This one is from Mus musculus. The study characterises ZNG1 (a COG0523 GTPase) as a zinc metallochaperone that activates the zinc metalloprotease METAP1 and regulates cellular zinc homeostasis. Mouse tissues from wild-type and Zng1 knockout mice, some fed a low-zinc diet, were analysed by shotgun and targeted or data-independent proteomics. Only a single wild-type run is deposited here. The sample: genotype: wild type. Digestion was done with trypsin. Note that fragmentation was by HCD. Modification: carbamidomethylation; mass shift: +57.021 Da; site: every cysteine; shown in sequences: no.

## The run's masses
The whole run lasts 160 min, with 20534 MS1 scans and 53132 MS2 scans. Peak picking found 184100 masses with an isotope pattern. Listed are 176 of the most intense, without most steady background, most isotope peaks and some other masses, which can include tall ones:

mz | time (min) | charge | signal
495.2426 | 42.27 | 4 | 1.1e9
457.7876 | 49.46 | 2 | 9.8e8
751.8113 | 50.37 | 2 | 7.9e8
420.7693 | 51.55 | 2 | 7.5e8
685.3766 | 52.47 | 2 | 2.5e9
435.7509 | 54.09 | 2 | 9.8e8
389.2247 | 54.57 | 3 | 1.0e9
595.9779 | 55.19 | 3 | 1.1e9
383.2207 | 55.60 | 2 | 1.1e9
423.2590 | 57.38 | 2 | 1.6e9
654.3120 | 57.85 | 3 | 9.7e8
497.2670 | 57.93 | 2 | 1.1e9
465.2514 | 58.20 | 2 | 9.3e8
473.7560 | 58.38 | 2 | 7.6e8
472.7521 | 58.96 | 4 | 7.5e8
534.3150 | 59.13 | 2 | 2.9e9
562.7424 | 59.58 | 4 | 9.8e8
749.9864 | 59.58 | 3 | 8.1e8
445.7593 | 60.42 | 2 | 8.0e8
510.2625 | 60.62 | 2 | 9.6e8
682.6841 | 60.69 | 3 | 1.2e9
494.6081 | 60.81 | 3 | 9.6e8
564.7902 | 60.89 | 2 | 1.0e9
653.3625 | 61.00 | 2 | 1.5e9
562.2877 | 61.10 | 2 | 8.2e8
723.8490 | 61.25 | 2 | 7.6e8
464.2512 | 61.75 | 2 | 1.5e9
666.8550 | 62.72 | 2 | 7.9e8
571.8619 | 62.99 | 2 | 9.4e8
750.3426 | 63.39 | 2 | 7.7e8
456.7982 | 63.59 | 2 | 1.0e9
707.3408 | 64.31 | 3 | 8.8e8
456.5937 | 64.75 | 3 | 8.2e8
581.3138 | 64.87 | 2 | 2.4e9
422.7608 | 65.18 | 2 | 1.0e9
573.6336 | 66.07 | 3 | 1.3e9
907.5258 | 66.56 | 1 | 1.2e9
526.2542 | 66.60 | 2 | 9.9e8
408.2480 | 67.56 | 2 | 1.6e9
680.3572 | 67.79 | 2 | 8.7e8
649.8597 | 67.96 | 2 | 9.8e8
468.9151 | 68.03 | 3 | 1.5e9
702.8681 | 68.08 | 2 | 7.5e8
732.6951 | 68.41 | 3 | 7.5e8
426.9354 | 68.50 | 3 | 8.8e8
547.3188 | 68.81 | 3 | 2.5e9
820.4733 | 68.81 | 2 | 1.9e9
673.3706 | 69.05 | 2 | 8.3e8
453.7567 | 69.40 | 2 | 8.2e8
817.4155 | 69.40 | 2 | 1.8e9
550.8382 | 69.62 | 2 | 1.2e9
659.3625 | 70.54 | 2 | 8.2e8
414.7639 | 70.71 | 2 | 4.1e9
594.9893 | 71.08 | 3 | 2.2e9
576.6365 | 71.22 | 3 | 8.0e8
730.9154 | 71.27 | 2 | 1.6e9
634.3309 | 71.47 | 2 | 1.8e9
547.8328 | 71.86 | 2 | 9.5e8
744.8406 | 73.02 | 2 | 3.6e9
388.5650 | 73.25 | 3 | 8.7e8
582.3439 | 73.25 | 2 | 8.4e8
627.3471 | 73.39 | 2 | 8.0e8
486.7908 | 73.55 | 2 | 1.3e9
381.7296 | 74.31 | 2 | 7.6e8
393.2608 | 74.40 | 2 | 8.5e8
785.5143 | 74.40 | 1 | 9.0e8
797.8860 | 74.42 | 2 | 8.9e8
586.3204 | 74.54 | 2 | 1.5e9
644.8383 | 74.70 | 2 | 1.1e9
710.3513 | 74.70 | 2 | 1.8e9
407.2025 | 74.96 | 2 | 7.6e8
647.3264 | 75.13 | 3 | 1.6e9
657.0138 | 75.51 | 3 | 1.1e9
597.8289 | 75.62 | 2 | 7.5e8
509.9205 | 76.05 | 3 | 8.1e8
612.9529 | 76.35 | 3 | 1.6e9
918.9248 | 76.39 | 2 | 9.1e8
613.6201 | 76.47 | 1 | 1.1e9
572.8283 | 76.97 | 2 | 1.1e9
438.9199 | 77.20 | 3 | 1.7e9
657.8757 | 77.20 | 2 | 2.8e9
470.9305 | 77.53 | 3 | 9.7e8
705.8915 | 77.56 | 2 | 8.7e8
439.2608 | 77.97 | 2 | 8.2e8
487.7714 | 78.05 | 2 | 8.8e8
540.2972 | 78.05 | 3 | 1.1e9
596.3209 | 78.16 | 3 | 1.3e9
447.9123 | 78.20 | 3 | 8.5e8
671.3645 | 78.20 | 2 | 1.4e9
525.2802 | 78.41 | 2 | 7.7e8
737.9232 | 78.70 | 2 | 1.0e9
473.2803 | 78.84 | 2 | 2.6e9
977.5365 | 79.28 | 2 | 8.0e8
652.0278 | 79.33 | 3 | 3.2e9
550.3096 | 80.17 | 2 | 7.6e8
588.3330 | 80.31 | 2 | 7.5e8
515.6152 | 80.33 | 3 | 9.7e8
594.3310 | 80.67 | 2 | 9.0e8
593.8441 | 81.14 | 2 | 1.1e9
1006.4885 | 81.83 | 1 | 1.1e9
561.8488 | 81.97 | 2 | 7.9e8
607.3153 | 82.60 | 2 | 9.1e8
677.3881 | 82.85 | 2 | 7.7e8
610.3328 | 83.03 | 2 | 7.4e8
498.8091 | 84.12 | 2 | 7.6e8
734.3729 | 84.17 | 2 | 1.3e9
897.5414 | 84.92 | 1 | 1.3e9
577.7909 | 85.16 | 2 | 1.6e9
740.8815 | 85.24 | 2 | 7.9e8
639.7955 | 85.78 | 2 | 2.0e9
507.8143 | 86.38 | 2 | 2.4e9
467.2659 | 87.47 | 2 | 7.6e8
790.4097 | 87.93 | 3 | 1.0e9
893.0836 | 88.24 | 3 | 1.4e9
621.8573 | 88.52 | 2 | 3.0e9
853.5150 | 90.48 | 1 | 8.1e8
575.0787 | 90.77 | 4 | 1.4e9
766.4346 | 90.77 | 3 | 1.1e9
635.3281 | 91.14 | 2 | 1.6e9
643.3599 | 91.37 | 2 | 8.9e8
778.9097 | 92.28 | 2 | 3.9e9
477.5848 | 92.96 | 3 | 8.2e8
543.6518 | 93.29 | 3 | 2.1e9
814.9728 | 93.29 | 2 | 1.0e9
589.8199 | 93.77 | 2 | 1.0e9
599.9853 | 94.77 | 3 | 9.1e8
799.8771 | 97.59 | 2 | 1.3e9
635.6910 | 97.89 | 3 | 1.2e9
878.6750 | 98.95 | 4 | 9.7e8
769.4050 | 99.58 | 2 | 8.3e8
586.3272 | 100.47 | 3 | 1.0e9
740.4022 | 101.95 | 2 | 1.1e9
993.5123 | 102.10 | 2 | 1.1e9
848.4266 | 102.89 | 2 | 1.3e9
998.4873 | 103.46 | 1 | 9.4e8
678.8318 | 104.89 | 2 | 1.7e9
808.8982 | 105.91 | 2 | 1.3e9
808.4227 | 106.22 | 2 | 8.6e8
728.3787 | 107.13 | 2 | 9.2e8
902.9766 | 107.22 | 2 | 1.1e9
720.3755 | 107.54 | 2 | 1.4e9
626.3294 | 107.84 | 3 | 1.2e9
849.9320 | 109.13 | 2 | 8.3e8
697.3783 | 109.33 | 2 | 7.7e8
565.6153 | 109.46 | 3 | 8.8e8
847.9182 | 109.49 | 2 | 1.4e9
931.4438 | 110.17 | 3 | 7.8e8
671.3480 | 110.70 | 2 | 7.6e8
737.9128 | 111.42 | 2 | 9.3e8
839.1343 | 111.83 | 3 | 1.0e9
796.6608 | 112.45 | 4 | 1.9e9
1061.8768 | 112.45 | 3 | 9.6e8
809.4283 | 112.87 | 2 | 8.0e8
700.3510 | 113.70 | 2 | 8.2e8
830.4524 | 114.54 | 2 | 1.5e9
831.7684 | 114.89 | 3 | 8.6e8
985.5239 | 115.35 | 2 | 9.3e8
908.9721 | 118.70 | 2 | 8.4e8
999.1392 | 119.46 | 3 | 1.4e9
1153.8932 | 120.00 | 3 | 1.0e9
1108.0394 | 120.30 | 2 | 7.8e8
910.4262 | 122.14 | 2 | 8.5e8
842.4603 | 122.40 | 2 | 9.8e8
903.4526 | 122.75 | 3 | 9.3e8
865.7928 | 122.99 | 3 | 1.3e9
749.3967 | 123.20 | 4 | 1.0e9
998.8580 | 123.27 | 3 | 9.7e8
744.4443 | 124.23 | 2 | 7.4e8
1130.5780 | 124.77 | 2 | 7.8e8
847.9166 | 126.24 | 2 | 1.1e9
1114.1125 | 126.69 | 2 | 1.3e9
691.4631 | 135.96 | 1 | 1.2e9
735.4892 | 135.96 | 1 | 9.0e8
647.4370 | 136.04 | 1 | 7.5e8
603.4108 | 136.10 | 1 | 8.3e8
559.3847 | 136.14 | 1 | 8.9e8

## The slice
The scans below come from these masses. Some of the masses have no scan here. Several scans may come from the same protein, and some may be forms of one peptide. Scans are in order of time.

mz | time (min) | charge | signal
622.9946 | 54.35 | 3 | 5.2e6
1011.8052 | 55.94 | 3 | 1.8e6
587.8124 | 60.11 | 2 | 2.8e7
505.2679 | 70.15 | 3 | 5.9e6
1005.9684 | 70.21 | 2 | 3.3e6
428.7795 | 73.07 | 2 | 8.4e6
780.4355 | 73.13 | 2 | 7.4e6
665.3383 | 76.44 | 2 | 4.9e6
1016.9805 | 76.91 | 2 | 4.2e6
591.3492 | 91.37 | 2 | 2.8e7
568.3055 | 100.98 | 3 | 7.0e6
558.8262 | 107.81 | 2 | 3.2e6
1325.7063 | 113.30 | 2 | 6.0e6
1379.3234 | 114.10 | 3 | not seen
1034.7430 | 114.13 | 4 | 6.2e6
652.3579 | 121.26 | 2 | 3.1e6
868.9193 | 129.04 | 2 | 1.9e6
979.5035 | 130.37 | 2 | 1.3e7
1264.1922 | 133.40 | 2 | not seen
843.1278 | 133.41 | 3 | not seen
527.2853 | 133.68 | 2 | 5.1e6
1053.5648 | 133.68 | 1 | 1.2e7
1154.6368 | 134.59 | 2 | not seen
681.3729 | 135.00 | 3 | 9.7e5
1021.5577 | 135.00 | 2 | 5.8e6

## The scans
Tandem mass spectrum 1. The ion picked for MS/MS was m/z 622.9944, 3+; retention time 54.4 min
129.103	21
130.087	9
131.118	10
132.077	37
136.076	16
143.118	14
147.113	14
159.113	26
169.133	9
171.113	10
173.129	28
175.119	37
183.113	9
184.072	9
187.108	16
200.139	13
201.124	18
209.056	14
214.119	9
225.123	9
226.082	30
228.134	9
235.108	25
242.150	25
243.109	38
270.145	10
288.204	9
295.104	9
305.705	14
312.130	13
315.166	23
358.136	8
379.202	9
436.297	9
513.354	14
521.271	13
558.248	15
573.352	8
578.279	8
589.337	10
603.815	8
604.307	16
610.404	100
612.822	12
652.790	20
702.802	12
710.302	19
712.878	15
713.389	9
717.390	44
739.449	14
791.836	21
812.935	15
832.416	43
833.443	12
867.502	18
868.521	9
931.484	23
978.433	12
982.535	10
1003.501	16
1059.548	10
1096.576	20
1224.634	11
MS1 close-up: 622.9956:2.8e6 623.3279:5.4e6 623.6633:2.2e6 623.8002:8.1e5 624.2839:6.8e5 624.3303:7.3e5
Proposed peptide: NQSLSLQNDQEPPLKR (very strong, 99%)
Source protein: tRNA (guanine(37)-N(1))-methyltransferase (Trmt5, Q9D0C4)
Annotated peaks:
175.12 → y1
200.14 → y3-NH3^2
226.08 → b2-NH3
243.11 → b2
305.71 → y5^2
312.13 → b3-H2O
358.14 → internal QND
513.35 → y4
603.82 → y10-H2O^2
604.31 → y10-NH3^2
610.40 → y5
612.82 → y10^2
712.88 → y12^2
739.45 → y6
812.94 → y14^2
867.50 → y7
982.54 → y8
1096.58 → y9
1224.63 → y10

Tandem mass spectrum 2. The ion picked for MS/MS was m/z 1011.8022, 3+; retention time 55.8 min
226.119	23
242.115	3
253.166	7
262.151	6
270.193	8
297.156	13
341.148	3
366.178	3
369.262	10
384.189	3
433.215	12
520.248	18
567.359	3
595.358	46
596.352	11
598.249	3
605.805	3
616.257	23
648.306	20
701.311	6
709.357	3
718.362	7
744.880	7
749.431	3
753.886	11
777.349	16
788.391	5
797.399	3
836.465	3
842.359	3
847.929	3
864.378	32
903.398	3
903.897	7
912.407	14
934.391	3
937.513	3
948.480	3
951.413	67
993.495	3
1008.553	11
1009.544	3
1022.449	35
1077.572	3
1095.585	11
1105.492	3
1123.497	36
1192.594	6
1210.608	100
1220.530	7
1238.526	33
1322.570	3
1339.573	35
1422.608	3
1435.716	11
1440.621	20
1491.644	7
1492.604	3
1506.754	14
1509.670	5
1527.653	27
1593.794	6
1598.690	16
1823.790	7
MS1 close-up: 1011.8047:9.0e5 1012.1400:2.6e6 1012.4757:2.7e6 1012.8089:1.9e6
Proposed peptide: LRVPEPGSTASDPQASTTDTASSEQSGNSR (very strong, 99%)
Source protein: Arginine vasopressin-induced protein 1 (Avpi1, Q9D7H4)
Annotated peaks:
226.12 → internal PQ
242.12 → internal PGS
253.17 → b2-NH3
262.15 → y2
270.19 → b2
297.16 → internal PQA
341.15 → internal DPQ
369.26 → b3
384.19 → internal PQAS
433.22 → y4
520.25 → y5
567.36 → a5
595.36 → b5
605.81 → b12^2
648.31 → y6
709.36 → b14-H2O^2
718.36 → b14^2
744.88 → b15-H2O^2
749.43 → b7
753.89 → b15^2
777.35 → y7
788.39 → b16-H2O^2
797.40 → b16^2
836.47 → b8
847.93 → b17^2
864.38 → y8
903.40 → y18-H2O^2
903.90 → y18-NH3^2
912.41 → y18^2
934.39 → y9-NH3
937.51 → b9
951.41 → y9
1008.55 → b10
1022.45 → y10
1077.57 → b11-H2O
1095.59 → b11
1105.49 → y11-H2O
1123.50 → y11
1192.59 → b12-H2O
1210.61 → b12
1238.53 → y12
1339.57 → y13
1422.61 → y14-H2O
1435.72 → b14
1440.62 → y14
1506.75 → b15
1527.65 → y15
1593.79 → b16
1598.69 → y16
1823.79 → y18

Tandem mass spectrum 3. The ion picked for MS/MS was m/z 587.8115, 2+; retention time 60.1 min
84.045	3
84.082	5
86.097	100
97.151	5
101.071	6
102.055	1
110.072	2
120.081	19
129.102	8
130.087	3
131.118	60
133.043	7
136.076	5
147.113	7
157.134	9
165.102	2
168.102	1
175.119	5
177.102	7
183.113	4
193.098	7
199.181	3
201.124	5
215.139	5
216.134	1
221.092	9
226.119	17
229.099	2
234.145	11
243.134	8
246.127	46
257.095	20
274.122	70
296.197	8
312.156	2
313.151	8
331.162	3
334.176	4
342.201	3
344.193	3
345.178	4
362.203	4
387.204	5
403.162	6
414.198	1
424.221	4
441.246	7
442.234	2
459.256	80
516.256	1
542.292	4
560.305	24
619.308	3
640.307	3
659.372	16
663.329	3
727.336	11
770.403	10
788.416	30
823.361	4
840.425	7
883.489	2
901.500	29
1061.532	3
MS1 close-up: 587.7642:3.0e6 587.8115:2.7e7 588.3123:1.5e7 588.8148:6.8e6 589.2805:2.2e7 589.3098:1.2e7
Proposed peptide: LCIEVTPQSK (very strong, 99%)
Source protein: ATP-binding cassette sub-family E member 1 (Abce1, P61222)
Annotated peaks:
84.05 → Imm-E-H2O
84.08 → Imm-K-NH3
86.10 → Imm-L/I
101.07 → Imm-Q
102.06 → Imm-E
129.10 → y1-H2O
130.09 → y1-NH3
133.04 → Imm-C(cam)
147.11 → y1
183.11 → internal VT-H2O
201.12 → internal VT
215.14 → internal IE-CO
216.13 → y2-H2O
226.12 → internal PQ
234.15 → y2
243.13 → internal IE
246.13 → a2
274.12 → b2
313.15 → internal PQS
342.20 → internal IEV
344.19 → y3-H2O
345.18 → y3-NH3
362.20 → y3
387.20 → b3
403.16 → internal CIE
414.20 → internal TPQS
441.25 → y4-H2O
442.23 → y4-NH3
459.26 → y4
542.29 → y5-H2O
560.31 → y5
659.37 → y6
770.40 → y7-H2O
788.42 → y7
883.49 → y8-H2O
901.50 → y8
1061.53 → y9

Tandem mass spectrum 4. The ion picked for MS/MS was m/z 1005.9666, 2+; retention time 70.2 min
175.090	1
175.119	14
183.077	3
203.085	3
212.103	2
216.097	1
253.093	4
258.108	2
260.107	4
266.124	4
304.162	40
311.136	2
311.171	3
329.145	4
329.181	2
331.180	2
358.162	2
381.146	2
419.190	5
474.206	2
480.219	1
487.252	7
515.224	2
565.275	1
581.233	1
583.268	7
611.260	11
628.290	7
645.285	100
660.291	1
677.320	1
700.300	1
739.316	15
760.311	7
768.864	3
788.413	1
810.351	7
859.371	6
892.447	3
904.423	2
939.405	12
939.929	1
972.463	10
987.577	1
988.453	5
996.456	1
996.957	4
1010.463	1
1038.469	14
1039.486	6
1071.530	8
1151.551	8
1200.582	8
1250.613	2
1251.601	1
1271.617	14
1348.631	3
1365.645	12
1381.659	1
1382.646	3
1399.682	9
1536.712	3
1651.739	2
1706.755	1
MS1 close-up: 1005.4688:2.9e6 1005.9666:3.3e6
Proposed peptide: MAGVDHQAEVIVDPEDER as its M+1 isotope (very strong, 99%)
Source protein: Bystin (Bysl, O54825)
Annotated peaks:
175.09 → a2
175.12 → y1
203.09 → b2
253.09 → internal DH
260.11 → b3
266.12 → internal HQ
304.16 → y2
311.14 → internal QAE-H2O
329.15 → internal QAE
419.19 → y3
474.21 → b5
480.22 → internal VDHQ
583.27 → a6
611.26 → b6
645.29 → y5
739.32 → b7
760.31 → y6
768.86 → y13^2
810.35 → b8
859.37 → y7
904.42 → y16^2
939.41 → b9
939.93 → y17^2
972.46 → y8
996.46 → precursor-H2O^2
996.96 → precursor-NH3^2
1038.47 → b10
1071.53 → y9
1151.55 → b11
1200.58 → y10
1250.61 → b12
1271.62 → y11
1348.63 → b13-NH3
1365.65 → b13
1381.66 → y12-H2O
1382.65 → y12-NH3
1399.68 → y12
1536.71 → y13
1651.74 → y14
1706.76 → b16

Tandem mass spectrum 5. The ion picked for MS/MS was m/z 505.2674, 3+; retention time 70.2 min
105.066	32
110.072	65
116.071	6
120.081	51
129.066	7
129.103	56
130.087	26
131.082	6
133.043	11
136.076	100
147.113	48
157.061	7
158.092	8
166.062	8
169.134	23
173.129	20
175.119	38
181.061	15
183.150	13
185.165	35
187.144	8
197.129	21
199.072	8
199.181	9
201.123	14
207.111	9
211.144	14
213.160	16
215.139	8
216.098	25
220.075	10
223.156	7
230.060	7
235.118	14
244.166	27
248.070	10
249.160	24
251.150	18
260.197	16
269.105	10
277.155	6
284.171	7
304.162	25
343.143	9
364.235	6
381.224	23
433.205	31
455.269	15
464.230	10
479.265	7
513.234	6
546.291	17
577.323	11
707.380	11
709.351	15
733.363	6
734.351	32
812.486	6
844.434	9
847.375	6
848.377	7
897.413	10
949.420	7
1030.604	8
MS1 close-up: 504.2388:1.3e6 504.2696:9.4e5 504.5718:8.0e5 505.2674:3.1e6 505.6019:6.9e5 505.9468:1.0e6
Proposed peptide: CSIPVLHSSAAMLK (very strong, 99%)
Source protein: Bystin (Bysl, O54825)
Annotated peaks:
110.07 → Imm-H
129.10 → y1-H2O
130.09 → y1-NH3
133.04 → a1
147.11 → y1
220.08 → a2
230.06 → b2-H2O
248.07 → b2
260.20 → y2
343.14 → b3-H2O
479.27 → y9^2
577.32 → y11^2
707.38 → y7
844.43 → y8

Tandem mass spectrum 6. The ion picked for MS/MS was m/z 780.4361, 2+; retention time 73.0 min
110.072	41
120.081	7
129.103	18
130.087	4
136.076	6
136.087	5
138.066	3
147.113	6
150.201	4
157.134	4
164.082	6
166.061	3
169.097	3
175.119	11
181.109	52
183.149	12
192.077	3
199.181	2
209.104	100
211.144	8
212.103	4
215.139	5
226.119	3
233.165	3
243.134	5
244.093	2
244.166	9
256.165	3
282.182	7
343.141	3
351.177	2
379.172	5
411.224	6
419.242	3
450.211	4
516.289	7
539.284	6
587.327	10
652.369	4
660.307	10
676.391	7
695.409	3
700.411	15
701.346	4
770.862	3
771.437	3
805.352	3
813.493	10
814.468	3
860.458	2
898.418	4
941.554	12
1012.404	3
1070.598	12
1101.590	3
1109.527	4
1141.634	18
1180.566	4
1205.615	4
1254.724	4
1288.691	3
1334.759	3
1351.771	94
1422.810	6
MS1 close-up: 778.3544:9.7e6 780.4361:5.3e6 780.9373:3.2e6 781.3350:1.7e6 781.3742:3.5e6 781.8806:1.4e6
Proposed peptide: HAPLAEQILAGNAVR (very strong, 99%)
Source protein: Bystin (Bysl, O54825)
Annotated peaks:
110.07 → Imm-H
169.10 → internal AP
175.12 → y1
181.11 → a2
183.15 → internal PL-CO
209.10 → b2
211.14 → internal PL
282.18 → internal APL
411.22 → internal PLAE
419.24 → b4
516.29 → y5
539.28 → internal PLAEQ
587.33 → y6
652.37 → internal PLAEQI
676.39 → y13^2
700.41 → y7
771.44 → precursor-H2O^2
813.49 → y8
860.46 → b8
941.55 → y9
1070.60 → y10
1141.63 → y11
1254.72 → y12
1351.77 → y13
1422.81 → y14

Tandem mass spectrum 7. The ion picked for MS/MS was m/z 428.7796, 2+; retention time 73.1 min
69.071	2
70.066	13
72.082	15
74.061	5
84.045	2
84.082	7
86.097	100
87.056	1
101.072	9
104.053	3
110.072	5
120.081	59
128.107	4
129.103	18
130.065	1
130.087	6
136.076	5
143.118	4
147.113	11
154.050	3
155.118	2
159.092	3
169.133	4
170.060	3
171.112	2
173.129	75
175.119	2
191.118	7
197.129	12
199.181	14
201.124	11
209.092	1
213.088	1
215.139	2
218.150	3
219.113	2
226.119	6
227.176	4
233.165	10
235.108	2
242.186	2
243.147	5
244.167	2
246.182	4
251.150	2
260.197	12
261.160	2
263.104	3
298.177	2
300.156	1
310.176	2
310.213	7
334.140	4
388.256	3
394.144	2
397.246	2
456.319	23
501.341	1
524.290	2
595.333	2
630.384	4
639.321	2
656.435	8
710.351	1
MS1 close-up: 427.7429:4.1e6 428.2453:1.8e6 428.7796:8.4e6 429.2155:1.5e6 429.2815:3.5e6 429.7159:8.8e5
Proposed peptide: TVSIPVLK (strong, 85%); SLPLSVLK (very weak, 10%)
Source protein: tRNA (guanine(37)-N(1))-methyltransferase (Trmt5, Q9D0C4)
Annotated peaks, taking the likeliest candidate:
70.07 → Imm-P
72.08 → Imm-V
74.06 → a1
84.08 → Imm-K-NH3
86.10 → Imm-L/I
129.10 → y1-H2O
130.09 → y1-NH3
147.11 → y1
169.13 → internal PV-CO
173.13 → a2
197.13 → internal PV
201.12 → b2
242.19 → y2-H2O
260.20 → y2
298.18 → internal SIP
310.21 → internal IPV
397.25 → internal VSIP
456.32 → y4
656.44 → y6
Further peaks fit a co-eluting peptide: FADFMVK (2+, m/z 429.22): b2 219.11, y2 246.18, b3 334.14, y4 524.29, y5 639.32, y6 710.35

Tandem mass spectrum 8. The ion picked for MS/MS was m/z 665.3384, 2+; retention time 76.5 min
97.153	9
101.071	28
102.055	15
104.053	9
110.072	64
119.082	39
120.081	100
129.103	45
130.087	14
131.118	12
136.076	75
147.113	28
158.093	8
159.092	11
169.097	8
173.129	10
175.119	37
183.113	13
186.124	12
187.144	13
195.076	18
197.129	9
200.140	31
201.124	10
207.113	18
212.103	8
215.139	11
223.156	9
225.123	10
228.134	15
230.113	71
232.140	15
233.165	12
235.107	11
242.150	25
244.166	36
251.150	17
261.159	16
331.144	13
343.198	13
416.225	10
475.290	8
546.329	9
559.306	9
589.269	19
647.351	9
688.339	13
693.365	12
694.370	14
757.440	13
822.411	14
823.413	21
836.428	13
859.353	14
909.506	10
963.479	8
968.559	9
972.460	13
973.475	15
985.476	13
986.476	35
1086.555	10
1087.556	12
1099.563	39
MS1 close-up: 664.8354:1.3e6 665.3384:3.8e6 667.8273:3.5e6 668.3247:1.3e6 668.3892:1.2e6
Proposed peptide: FSGESYLASGALK (strong, 90%)
Source protein: Protein MMS22-like (Mms22l, B1AUR6)
Annotated peaks:
102.06 → Imm-E
120.08 → Imm-F
129.10 → y1-H2O
130.09 → y1-NH3
136.08 → Imm-Y
147.11 → y1
207.11 → a2
235.11 → b2
242.15 → internal GAL
475.29 → y5
546.33 → y6
909.51 → y9
Further peaks fit a co-eluting peptide: TQLYEYLQNR (2+, m/z 664.34): y1 175.12, b2 230.11, b3 343.20, y5 693.37, y6 822.41, y7 985.48

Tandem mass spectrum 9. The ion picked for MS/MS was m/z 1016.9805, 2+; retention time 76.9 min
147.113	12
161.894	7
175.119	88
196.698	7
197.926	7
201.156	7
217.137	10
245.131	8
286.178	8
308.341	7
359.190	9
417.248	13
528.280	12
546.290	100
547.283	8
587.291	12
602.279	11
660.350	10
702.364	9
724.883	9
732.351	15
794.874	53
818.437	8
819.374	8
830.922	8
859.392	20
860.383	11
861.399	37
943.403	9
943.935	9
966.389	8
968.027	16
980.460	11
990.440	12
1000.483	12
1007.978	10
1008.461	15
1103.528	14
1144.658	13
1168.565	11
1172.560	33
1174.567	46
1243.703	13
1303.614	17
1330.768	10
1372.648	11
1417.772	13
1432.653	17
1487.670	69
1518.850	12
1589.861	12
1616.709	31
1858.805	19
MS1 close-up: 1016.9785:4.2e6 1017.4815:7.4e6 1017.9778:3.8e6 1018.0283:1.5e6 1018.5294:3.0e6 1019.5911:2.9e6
Proposed peptide: MLAEREEALEEADELER (very strong, 99%)
Source protein: Nucleolar protein 12 (Nol12, Q8BG17)
Annotated peaks:
175.12 → y1
217.14 → a2
245.13 → b2
417.25 → y3
528.28 → y4-H2O
546.29 → y4
732.35 → y6
794.87 → y13^2
859.39 → b7
861.40 → y7
990.44 → y8
1007.98 → precursor-H2O^2
1008.46 → precursor-NH3^2
1103.53 → y9
1172.56 → b10
1174.57 → y10
1303.61 → y11
1372.65 → b12
1432.65 → y12
1487.67 → b13
1616.71 → b14
1858.81 → b16

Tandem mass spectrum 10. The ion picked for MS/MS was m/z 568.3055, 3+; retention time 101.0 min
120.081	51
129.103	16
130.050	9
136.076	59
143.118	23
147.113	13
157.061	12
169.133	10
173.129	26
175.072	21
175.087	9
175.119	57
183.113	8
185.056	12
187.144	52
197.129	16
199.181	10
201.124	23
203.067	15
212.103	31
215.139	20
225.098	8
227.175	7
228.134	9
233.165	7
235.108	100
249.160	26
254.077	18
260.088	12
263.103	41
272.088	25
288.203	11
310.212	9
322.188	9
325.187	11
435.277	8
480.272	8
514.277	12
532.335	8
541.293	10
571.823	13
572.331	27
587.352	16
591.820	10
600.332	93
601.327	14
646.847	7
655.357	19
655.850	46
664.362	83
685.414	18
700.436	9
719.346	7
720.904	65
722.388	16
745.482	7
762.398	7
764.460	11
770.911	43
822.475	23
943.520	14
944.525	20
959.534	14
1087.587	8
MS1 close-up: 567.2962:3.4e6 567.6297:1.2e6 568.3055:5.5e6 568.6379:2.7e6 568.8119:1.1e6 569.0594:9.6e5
Proposed peptide: DFIQGPVREELMLR (very strong, 99%)
Source protein: tRNA (guanine(37)-N(1))-methyltransferase (Trmt5, Q9D0C4)
Annotated peaks:
120.08 → Imm-F
169.13 → internal PV-CO
175.12 → y1
197.13 → internal PV
235.11 → a2
263.10 → b2
288.20 → y2
322.19 → y5-H2O^2
571.82 → y9^2
591.82 → y10-NH3^2
600.33 → y10^2
655.36 → y11-H2O^2
655.85 → y11-NH3^2
664.36 → y11^2
720.90 → y12^2

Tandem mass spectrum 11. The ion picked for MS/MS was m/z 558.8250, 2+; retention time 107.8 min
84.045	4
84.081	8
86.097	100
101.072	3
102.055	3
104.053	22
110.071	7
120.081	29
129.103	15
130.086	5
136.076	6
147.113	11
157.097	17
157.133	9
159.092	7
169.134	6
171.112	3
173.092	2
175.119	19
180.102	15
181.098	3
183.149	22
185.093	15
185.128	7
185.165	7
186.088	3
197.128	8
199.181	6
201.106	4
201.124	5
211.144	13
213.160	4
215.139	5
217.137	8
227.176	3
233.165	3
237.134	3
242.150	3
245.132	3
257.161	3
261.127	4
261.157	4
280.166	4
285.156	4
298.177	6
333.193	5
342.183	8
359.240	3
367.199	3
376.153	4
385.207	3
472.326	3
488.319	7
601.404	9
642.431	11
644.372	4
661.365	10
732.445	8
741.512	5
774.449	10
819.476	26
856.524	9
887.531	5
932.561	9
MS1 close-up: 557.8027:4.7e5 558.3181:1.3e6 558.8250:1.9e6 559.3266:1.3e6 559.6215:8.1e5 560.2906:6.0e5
Proposed peptide: SPLSMLTLVR (very strong, 99%)
Source protein: Protein MMS22-like (Mms22l, B1AUR6)
Annotated peaks:
86.10 → Imm-L/I
104.05 → Imm-M
157.10 → a2
175.12 → y1
183.15 → internal PL-CO
185.09 → b2
185.17 → internal LV-CO
197.13 → internal LT-H2O
201.12 → internal LS
211.14 → internal PL
213.16 → internal LV
215.14 → internal LT
217.14 → internal ML-CO
245.13 → internal ML
257.16 → y2-NH3
280.17 → b3-H2O
298.18 → b3
367.20 → b4-H2O
385.21 → b4
488.32 → y4
601.40 → y5
732.45 → y6
819.48 → y7
932.56 → y8

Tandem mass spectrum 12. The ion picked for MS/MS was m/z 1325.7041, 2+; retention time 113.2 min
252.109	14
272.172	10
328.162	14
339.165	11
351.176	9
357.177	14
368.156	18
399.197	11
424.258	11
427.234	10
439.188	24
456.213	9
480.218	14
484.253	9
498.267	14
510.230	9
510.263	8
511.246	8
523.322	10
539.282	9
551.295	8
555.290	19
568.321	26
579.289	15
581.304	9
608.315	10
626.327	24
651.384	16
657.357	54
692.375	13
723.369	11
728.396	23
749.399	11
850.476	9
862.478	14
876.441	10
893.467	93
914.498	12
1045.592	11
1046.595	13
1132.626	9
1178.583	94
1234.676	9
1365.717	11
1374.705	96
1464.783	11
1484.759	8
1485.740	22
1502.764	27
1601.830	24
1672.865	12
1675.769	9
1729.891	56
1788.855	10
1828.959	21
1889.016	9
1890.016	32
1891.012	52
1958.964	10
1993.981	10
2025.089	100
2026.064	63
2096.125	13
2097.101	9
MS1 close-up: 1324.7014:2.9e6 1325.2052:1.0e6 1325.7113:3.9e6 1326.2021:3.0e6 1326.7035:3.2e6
Proposed peptide: AVQGGAAAPVVGAVQPVPGMPPMPQAPR (very strong, 99%)
Source protein: U1 small nuclear ribonucleoprotein A (Snrpa, Q62189)
Annotated peaks:
272.17 → y2
339.17 → b4-NH3
424.26 → internal VQPV
484.25 → b6
523.32 → internal PVVGAV
551.30 → y5-NH3
555.29 → b7
568.32 → y5
608.32 → b8-H2O
626.33 → b8
876.44 → y8-NH3
893.47 → y8
1178.58 → y11
1374.71 → y13
1485.74 → y14-NH3
1502.76 → y14
1601.83 → y15
1672.87 → y16
1729.89 → y17
1828.96 → y18
2025.09 → y20
2096.13 → y21
Further peaks fit a co-eluting peptide: HNVEVLGILSDDVETDSVAPGENLK (2+, m/z 1325.67): b2 252.11, b3 351.18, b4 480.22, b5 579.29, y6 657.36, b6 692.38, y7 728.40, b7 749.40, b8 862.48, y9 914.50, y16 1675.77, y17 1788.86, y19 1958.96, b19 1993.98

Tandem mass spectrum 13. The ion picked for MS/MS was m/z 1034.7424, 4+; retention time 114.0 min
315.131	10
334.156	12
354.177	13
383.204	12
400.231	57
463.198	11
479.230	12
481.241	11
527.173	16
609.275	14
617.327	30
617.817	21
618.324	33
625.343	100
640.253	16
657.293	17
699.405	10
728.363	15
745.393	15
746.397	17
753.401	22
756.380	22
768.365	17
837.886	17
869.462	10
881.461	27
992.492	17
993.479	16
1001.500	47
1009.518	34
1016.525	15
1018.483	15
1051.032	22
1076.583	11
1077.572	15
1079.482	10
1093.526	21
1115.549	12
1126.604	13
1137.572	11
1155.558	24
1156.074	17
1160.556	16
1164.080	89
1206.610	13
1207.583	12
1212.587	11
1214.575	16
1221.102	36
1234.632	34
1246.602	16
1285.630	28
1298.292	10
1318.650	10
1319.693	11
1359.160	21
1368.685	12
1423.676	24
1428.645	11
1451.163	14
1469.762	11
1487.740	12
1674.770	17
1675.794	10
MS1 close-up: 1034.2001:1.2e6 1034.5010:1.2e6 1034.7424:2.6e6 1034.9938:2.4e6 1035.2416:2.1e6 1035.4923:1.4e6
Proposed peptide: GGEADNLDEFLKEFENPEVPREEQQPQQQQPQPQR as its M+1 isotope (very strong, 99%)
Source protein: Double-strand-break repair protein rad21 homolog (Rad21, Q61550)
Annotated peaks:
315.13 → b4
354.18 → internal QQP
383.20 → y3-NH3
400.23 → y3
527.17 → b6-NH3
617.82 → y10^2
618.32 → y10^2+i
625.34 → y5
640.25 → b7-NH3
753.40 → y6
768.37 → internal PREEQQ
881.46 → y7
992.49 → y8-NH3
1001.50 → y16^2
1009.52 → y8
1051.03 → y17^2
1115.55 → y18^2
1137.57 → y9
1155.56 → y19-NH3^2
1164.08 → y19^2
1212.59 → y20-NH3^2
1221.10 → y20^2
1234.63 → y10
1285.63 → y21^2
1359.16 → y22^2
1423.68 → y23^2
1451.16 → b25^2
1487.74 → y24^2

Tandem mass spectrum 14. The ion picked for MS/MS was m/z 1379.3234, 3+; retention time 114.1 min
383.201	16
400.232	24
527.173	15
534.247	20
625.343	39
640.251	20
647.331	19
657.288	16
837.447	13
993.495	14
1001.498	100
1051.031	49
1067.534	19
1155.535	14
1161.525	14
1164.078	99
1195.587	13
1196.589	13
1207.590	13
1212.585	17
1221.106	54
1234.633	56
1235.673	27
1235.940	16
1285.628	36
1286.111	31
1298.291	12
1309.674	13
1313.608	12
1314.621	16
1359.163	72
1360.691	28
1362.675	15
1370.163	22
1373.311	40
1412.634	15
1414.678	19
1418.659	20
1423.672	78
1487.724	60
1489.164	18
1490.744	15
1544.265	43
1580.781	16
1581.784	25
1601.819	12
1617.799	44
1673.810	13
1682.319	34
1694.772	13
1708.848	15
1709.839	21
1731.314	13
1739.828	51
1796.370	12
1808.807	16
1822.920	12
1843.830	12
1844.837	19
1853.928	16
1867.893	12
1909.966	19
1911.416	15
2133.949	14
Proposed peptide: GGEADNLDEFLKEFENPEVPREEQQPQQQQPQPQR as its M+1 isotope (very strong, 99%)
Source protein: Double-strand-break repair protein rad21 homolog (Rad21, Q61550)
Annotated peaks:
383.20 → y3-NH3
400.23 → y3
527.17 → b6-NH3
625.34 → y5
640.25 → b7-NH3
657.29 → b7
1001.50 → y16^2
1051.03 → y17^2
1161.53 → b11
1164.08 → y19^2
1212.59 → y20-NH3^2
1221.11 → y20^2
1234.63 → y10
1285.63 → y21^2
1359.16 → y22^2
1362.68 → y11
1373.31 → precursor-NH3^3
1414.68 → y23-H2O^2
1418.66 → b13
1423.67 → y23^2
1487.72 → y24^2
1490.74 → y12
1544.27 → y25^2
1617.80 → y26^2
1673.81 → y27-NH3^2
1682.32 → y27^2
1694.77 → b15
1731.31 → y28-NH3^2
1739.83 → y28^2
1796.37 → y29^2
1808.81 → b16
2133.95 → b19

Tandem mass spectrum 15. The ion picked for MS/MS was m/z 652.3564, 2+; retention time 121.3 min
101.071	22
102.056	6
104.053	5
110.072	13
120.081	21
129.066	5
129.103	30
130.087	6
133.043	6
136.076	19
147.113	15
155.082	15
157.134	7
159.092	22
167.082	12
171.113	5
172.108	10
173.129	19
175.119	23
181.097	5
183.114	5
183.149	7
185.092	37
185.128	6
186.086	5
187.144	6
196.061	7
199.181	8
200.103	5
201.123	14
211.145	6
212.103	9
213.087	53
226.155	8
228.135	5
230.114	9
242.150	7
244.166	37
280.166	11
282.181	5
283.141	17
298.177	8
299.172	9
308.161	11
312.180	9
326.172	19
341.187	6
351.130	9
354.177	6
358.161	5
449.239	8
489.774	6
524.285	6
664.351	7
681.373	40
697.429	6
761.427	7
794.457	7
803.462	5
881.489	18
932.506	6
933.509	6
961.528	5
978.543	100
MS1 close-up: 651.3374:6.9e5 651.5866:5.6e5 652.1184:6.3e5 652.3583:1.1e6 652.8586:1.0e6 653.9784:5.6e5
Proposed peptide: DPLPSLPYFVR (very strong, 99%)
Source protein: Large ribosomal subunit protein mL49 (Mrpl49, Q9CQ40)
Annotated peaks:
120.08 → Imm-F
136.08 → Imm-Y
173.13 → internal SL-CO
175.12 → y1
183.11 → internal SL-H2O
183.15 → internal PL-CO
185.09 → a2
201.12 → internal SL
211.15 → internal PL
213.09 → b2
298.18 → a3
308.16 → b3-H2O
326.17 → b3
341.19 → y5^2
489.77 → y8^2
664.35 → y5-NH3
681.37 → y5
794.46 → y6
881.49 → y7
978.54 → y8

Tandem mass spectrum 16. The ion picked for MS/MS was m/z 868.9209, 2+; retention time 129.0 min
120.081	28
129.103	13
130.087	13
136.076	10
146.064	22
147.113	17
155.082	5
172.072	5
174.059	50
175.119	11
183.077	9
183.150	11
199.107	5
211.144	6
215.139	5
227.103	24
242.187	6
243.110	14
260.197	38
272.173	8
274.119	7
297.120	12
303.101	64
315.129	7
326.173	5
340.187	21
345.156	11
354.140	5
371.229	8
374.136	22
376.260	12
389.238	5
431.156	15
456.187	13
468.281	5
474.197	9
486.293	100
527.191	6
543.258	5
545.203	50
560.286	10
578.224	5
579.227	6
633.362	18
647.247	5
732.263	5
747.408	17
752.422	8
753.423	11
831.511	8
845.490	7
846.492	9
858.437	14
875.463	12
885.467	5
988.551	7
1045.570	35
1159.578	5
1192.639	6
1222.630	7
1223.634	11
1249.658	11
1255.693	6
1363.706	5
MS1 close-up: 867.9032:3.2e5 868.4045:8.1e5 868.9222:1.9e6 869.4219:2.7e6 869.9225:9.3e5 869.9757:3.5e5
Proposed peptide: [+42.0106]-MEANGFGLQNFPELK (very strong, 99%)
Source protein: Uroporphyrinogen decarboxylase (Urod, P70697)
Annotated peaks:
120.08 → Imm-F
129.10 → y1-H2O
130.09 → y1-NH3
146.06 → a1
147.11 → y1
172.07 → internal NG
174.06 → b1
199.11 → internal PE-CO
227.10 → internal PE
242.19 → y2-H2O
243.11 → internal QN
260.20 → y2
297.12 → internal EAN-H2O
303.10 → b2
315.13 → internal EAN
340.19 → internal PEL
371.23 → y3-H2O
374.14 → b3
389.24 → y3
468.28 → y4-H2O
486.29 → y4
527.19 → b5-H2O
545.20 → b5
633.36 → y5
732.26 → b7-NH3
747.41 → y6
858.44 → y7-NH3
875.46 → y7
988.55 → y8
1045.57 → y9
1192.64 → y10
1249.66 → y11
1363.71 → y12

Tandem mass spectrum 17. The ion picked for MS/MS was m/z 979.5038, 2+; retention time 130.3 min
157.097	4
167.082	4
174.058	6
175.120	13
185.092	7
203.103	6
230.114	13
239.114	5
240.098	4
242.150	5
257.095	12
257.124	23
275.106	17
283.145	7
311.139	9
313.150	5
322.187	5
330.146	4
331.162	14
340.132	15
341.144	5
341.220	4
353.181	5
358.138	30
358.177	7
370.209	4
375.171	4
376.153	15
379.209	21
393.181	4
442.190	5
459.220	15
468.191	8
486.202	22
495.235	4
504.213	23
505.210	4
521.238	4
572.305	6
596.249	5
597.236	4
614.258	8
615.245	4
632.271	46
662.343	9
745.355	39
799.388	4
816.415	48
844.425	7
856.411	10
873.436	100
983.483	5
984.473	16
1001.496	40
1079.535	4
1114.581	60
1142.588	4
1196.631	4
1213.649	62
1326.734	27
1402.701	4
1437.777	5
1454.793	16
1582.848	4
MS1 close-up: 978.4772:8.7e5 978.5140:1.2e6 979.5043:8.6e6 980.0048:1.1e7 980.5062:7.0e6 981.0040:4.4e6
Proposed peptide: [+42.0106]-MTTQQIVLQGPGPWGFR (very strong, 99%)
Source protein: PDZ and LIM domain protein 1 (Pdlim1, O70400)
Annotated peaks:
174.06 → b1
175.12 → y1
185.09 → internal TT-H2O
203.10 → internal TT
230.11 → internal TQ
242.15 → internal QI
257.10 → b2-H2O
257.12 → internal QQ
275.11 → b2
313.15 → internal TTQ-H2O
322.19 → y2
331.16 → internal TTQ
341.22 → internal QIV
370.21 → internal QQI
376.15 → b3
379.21 → y3
459.22 → internal TTQQ
486.20 → b4-H2O
495.24 → internal PGPWG
504.21 → b4
614.26 → b5-H2O
615.25 → b5-NH3
632.27 → b5
662.34 → y5
745.36 → b6
799.39 → y7-NH3
816.42 → y7
844.43 → b7
856.41 → y8-NH3
873.44 → y8
984.47 → y9-NH3
1001.50 → y9
1114.58 → y10
1142.59 → b10
1196.63 → y11-NH3
1213.65 → y11
1326.73 → y12
1437.78 → y13-NH3
1454.79 → y13
1582.85 → y14

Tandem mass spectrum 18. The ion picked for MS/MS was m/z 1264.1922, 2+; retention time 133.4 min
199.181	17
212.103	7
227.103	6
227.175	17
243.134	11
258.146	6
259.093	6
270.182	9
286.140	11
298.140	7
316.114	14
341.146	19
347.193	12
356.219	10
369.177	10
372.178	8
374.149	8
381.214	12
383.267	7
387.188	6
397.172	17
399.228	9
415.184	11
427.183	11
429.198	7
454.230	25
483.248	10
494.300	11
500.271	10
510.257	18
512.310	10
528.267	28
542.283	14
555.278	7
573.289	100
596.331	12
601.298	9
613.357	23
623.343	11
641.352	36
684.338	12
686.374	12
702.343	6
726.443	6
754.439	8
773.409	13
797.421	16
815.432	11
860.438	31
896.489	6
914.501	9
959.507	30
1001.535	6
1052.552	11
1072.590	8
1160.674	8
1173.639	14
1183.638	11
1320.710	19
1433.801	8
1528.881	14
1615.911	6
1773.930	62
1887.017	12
Proposed peptide: LIEEGVLPNEIFTIVSSIPEAEK (strong, 90%)
Source protein: Cytoskeleton-associated protein 2-like (Ckap2l, Q7TS74)
Annotated peaks:
199.18 → a2
212.10 → internal PN
227.10 → internal PE
227.18 → b2
243.13 → internal IE
258.15 → y2-H2O
259.09 → internal EE
270.18 → internal GVL
286.14 → internal EGV
298.14 → internal PEA
316.11 → internal EEG
341.15 → internal PNE
347.19 → y3
356.22 → b3
372.18 → internal IEE
399.23 → internal EGVL
415.18 → internal EEGV
427.18 → internal PEAE
429.20 → internal IEEG
454.23 → internal LPNE
542.28 → b5
555.28 → y5-H2O
573.29 → y5
601.30 → internal PNEIF
613.36 → a6
623.34 → b6-H2O
641.35 → b6
686.37 → y6
702.34 → internal PNEIFT
726.44 → a7
754.44 → b7
773.41 → y7
860.44 → y8
959.51 → y9
1072.59 → y10
1173.64 → y11
1320.71 → y12
1433.80 → y13
1773.93 → y16
1887.02 → y17

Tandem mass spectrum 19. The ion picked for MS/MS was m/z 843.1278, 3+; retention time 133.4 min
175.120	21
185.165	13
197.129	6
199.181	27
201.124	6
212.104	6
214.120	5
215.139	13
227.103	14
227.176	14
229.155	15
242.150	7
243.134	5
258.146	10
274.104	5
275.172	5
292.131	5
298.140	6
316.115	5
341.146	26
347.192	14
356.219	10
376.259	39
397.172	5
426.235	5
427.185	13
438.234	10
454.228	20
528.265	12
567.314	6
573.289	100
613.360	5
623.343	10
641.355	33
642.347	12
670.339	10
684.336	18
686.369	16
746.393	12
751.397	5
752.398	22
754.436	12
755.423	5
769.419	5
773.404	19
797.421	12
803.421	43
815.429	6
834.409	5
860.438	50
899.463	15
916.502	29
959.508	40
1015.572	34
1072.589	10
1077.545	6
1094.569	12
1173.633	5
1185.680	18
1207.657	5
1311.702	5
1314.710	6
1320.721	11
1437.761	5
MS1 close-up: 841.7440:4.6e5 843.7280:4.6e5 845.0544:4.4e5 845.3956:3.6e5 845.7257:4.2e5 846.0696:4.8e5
The same neutral mass as scan 18, in a different charge state and at about the same time. Recurring here: scan 18's y5, y6, y7, y8, y9, y10, y11 and y12.
Proposed peptide: LIEEGVLPNEIFTIVSSIPEAEK (very strong, 99%)
Source protein: Cytoskeleton-associated protein 2-like (Ckap2l, Q7TS74)
Annotated peaks:
197.13 → internal TI-H2O
199.18 → a2
201.12 → internal SI
212.10 → internal PN
215.14 → internal TI
227.10 → internal PE
227.18 → b2
243.13 → internal IE
258.15 → y2-H2O
298.14 → internal PEA
316.12 → internal EEG
341.15 → internal PNE
347.19 → y3
356.22 → b3
427.19 → internal PEAE
454.23 → internal LPNE
573.29 → y5
613.36 → a6
623.34 → b6-H2O
641.36 → b6
686.37 → y6
754.44 → b7
773.40 → y7
860.44 → y8
959.51 → y9
1072.59 → y10
1077.55 → b10-NH3
1094.57 → b10
1173.63 → y11
1207.66 → b11
1320.72 → y12
1437.76 → b13-H2O

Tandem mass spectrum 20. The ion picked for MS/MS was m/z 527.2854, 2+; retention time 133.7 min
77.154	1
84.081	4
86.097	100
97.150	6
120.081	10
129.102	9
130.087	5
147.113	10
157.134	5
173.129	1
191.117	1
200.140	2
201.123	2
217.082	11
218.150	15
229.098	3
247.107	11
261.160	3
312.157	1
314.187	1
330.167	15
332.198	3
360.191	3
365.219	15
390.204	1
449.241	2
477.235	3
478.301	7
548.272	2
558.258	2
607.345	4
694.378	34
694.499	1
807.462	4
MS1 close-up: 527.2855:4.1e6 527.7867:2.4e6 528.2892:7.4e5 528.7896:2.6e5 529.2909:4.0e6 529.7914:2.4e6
Proposed peptide: [+27.9949]-FAISELFAK (strong, 85%); other (very weak, 15%)
Source protein: Nucleolin (Ncl, P09405)
Annotated peaks:
84.08 → Imm-K-NH3
86.10 → Imm-L/I
120.08 → Imm-F
129.10 → y1-H2O
130.09 → y1-NH3
147.11 → y1
200.14 → y2-H2O
201.12 → y2-NH3
217.08 → internal SE
218.15 → y2
229.10 → b2-H2O
247.11 → b2
261.16 → internal LF
312.16 → internal ISE-H2O
330.17 → internal ISE
332.20 → a3
360.19 → b3
365.22 → y3
390.20 → internal ELF
477.24 → internal SELF
478.30 → y4
558.26 → b5-H2O
607.35 → y5
694.38 → y6
807.46 → y7

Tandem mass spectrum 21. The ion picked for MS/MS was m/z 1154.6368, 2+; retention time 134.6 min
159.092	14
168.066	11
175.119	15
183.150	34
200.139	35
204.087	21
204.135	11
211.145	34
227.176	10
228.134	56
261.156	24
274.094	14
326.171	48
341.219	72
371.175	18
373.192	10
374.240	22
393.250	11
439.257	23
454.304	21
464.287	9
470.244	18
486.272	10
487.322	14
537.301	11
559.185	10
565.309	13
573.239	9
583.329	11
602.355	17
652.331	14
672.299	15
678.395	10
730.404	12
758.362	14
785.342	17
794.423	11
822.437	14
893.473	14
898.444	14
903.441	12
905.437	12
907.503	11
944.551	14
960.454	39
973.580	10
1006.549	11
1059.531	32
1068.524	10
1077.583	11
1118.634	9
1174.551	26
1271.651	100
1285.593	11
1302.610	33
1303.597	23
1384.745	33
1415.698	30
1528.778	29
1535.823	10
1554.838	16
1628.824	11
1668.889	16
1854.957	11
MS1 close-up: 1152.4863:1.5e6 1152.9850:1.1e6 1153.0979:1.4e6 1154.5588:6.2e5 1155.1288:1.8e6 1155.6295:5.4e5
Proposed peptide: NILLWNGLLPDDTLQDLGLGK (very strong, 99%)
Source protein: Intron Large complex component GCFC2 (Gcfc2, Q8BKT3)
Annotated peaks:
159.09 → Imm-W
200.14 → a2
204.14 → y2
228.13 → b2
326.17 → internal LPD
341.22 → b3
374.24 → y4
439.26 → internal LLPD
454.30 → b4
487.32 → y5
602.36 → y6
730.40 → y7
794.42 → b7-NH3
907.50 → b8-NH3
944.55 → y9
1271.65 → y12
1384.75 → y13
1554.84 → y15
1668.89 → y16
1854.96 → y17

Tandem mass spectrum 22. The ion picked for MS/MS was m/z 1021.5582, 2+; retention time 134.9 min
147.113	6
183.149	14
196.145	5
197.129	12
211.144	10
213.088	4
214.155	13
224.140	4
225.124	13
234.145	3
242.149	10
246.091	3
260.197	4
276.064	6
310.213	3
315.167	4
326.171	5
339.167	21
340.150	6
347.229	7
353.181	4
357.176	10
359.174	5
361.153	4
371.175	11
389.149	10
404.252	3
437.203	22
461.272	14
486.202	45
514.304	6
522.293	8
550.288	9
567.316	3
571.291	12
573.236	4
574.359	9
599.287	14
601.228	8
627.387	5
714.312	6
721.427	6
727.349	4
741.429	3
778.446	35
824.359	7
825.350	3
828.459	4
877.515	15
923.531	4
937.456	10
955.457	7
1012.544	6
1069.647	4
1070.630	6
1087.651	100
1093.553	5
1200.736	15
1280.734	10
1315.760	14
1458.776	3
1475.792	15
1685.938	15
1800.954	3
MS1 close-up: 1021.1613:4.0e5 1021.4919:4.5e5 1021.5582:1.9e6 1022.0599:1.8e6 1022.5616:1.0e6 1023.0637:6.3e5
Proposed peptide: QLDPLCDIPLVGFINSLK (very strong, 99%)
Source protein: U3 small nucleolar RNA-interacting protein 2 (Rrp9, Q91WM3)
Annotated peaks:
147.11 → y1
183.15 → internal PL-CO
211.14 → internal PL
213.09 → internal DP
214.16 → a2
224.14 → b2-H2O
225.12 → b2-NH3
242.15 → b2
260.20 → y2
276.06 → internal CD
310.21 → internal PLV
315.17 → internal INS
326.17 → internal LDP
339.17 → b3-H2O
340.15 → b3-NH3
347.23 → y3
357.18 → b3
371.18 → internal PLC
389.15 → internal LCD
437.20 → b4-NH3
461.27 → y4
486.20 → internal DPLC
514.30 → internal PLVGF
550.29 → b5-NH3
567.32 → b5
574.36 → y5
599.29 → internal PLCDI
627.39 → internal PLVGFI
721.43 → y6
727.35 → b6
778.45 → y7
824.36 → b7-H2O
825.35 → b7-NH3
877.52 → y8
955.46 → b8
1012.54 → precursor-H2O^2
1069.65 → y10-H2O
1070.63 → y10-NH3
1087.65 → y10
1200.74 → y11
1315.76 → y12
1458.78 → y13-NH3
1475.79 → y13
1685.94 → y15
1800.95 → y16

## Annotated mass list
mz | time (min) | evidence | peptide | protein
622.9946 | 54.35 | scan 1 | NQSLSLQNDQEPPLKR | Trmt5
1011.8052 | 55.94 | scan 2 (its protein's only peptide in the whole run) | LRVPEPGSTASDPQASTTDTASSEQSGNSR | Avpi1 (rests on one peptide)
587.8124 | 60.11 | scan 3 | LCIEVTPQSK | Abce1
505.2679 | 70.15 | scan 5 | CSIPVLHSSAAMLK | Bysl
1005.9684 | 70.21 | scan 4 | MAGVDHQAEVIVDPEDER as its M+1 isotope | Bysl
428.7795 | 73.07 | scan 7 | TVSIPVLK | Trmt5
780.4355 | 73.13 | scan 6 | HAPLAEQILAGNAVR | Bysl
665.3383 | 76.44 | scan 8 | FSGESYLASGALK | Mms22l
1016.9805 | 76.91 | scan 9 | MLAEREEALEEADELER | Nol12
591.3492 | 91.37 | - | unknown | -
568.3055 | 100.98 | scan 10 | DFIQGPVREELMLR | Trmt5
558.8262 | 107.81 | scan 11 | SPLSMLTLVR | Mms22l
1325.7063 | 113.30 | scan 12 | AVQGGAAAPVVGAVQPVPGMPPMPQAPR | Snrpa
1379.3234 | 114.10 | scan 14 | GGEADNLDEFLKEFENPEVPREEQQPQQQQPQPQR as its M+1 isotope | Rad21
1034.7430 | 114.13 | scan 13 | GGEADNLDEFLKEFENPEVPREEQQPQQQQPQPQR as its M+1 isotope | Rad21
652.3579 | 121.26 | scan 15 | DPLPSLPYFVR | Mrpl49
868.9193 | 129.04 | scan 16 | [+42.0106]-MEANGFGLQNFPELK | Urod
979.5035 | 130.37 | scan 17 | [+42.0106]-MTTQQIVLQGPGPWGFR | Pdlim1
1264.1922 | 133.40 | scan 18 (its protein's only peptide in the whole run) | LIEEGVLPNEIFTIVSSIPEAEK | Ckap2l (rests on one peptide)
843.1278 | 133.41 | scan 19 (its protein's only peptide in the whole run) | LIEEGVLPNEIFTIVSSIPEAEK | Ckap2l (rests on one peptide)
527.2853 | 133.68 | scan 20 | [+27.9949]-FAISELFAK | Ncl
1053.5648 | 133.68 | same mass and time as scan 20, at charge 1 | [+27.9949]-FAISELFAK | Ncl
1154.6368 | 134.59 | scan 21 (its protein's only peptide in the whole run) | NILLWNGLLPDDTLQDLGLGK | Gcfc2 (rests on one peptide)
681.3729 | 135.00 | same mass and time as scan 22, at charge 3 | QLDPLCDIPLVGFINSLK | Rrp9
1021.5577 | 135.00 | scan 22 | QLDPLCDIPLVGFINSLK | Rrp9

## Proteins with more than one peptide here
- Scans 1, 7 and 10: 3 peptides of tRNA (guanine(37)-N(1))-methyltransferase (Trmt5, Q9D0C4). These scans cover residues 86-93, 351-364 and 469-484 of its 501 residues.
- Scans 4, 5 and 6: 3 peptides of Bystin (Bysl, O54825). These scans cover residues 16-30, 113-130 and 314-327 of its 436 residues.
- Scans 8 and 11: 2 peptides of Protein MMS22-like (Mms22l, B1AUR6). These scans cover residues 40-52 and 453-462 of its 1238 residues.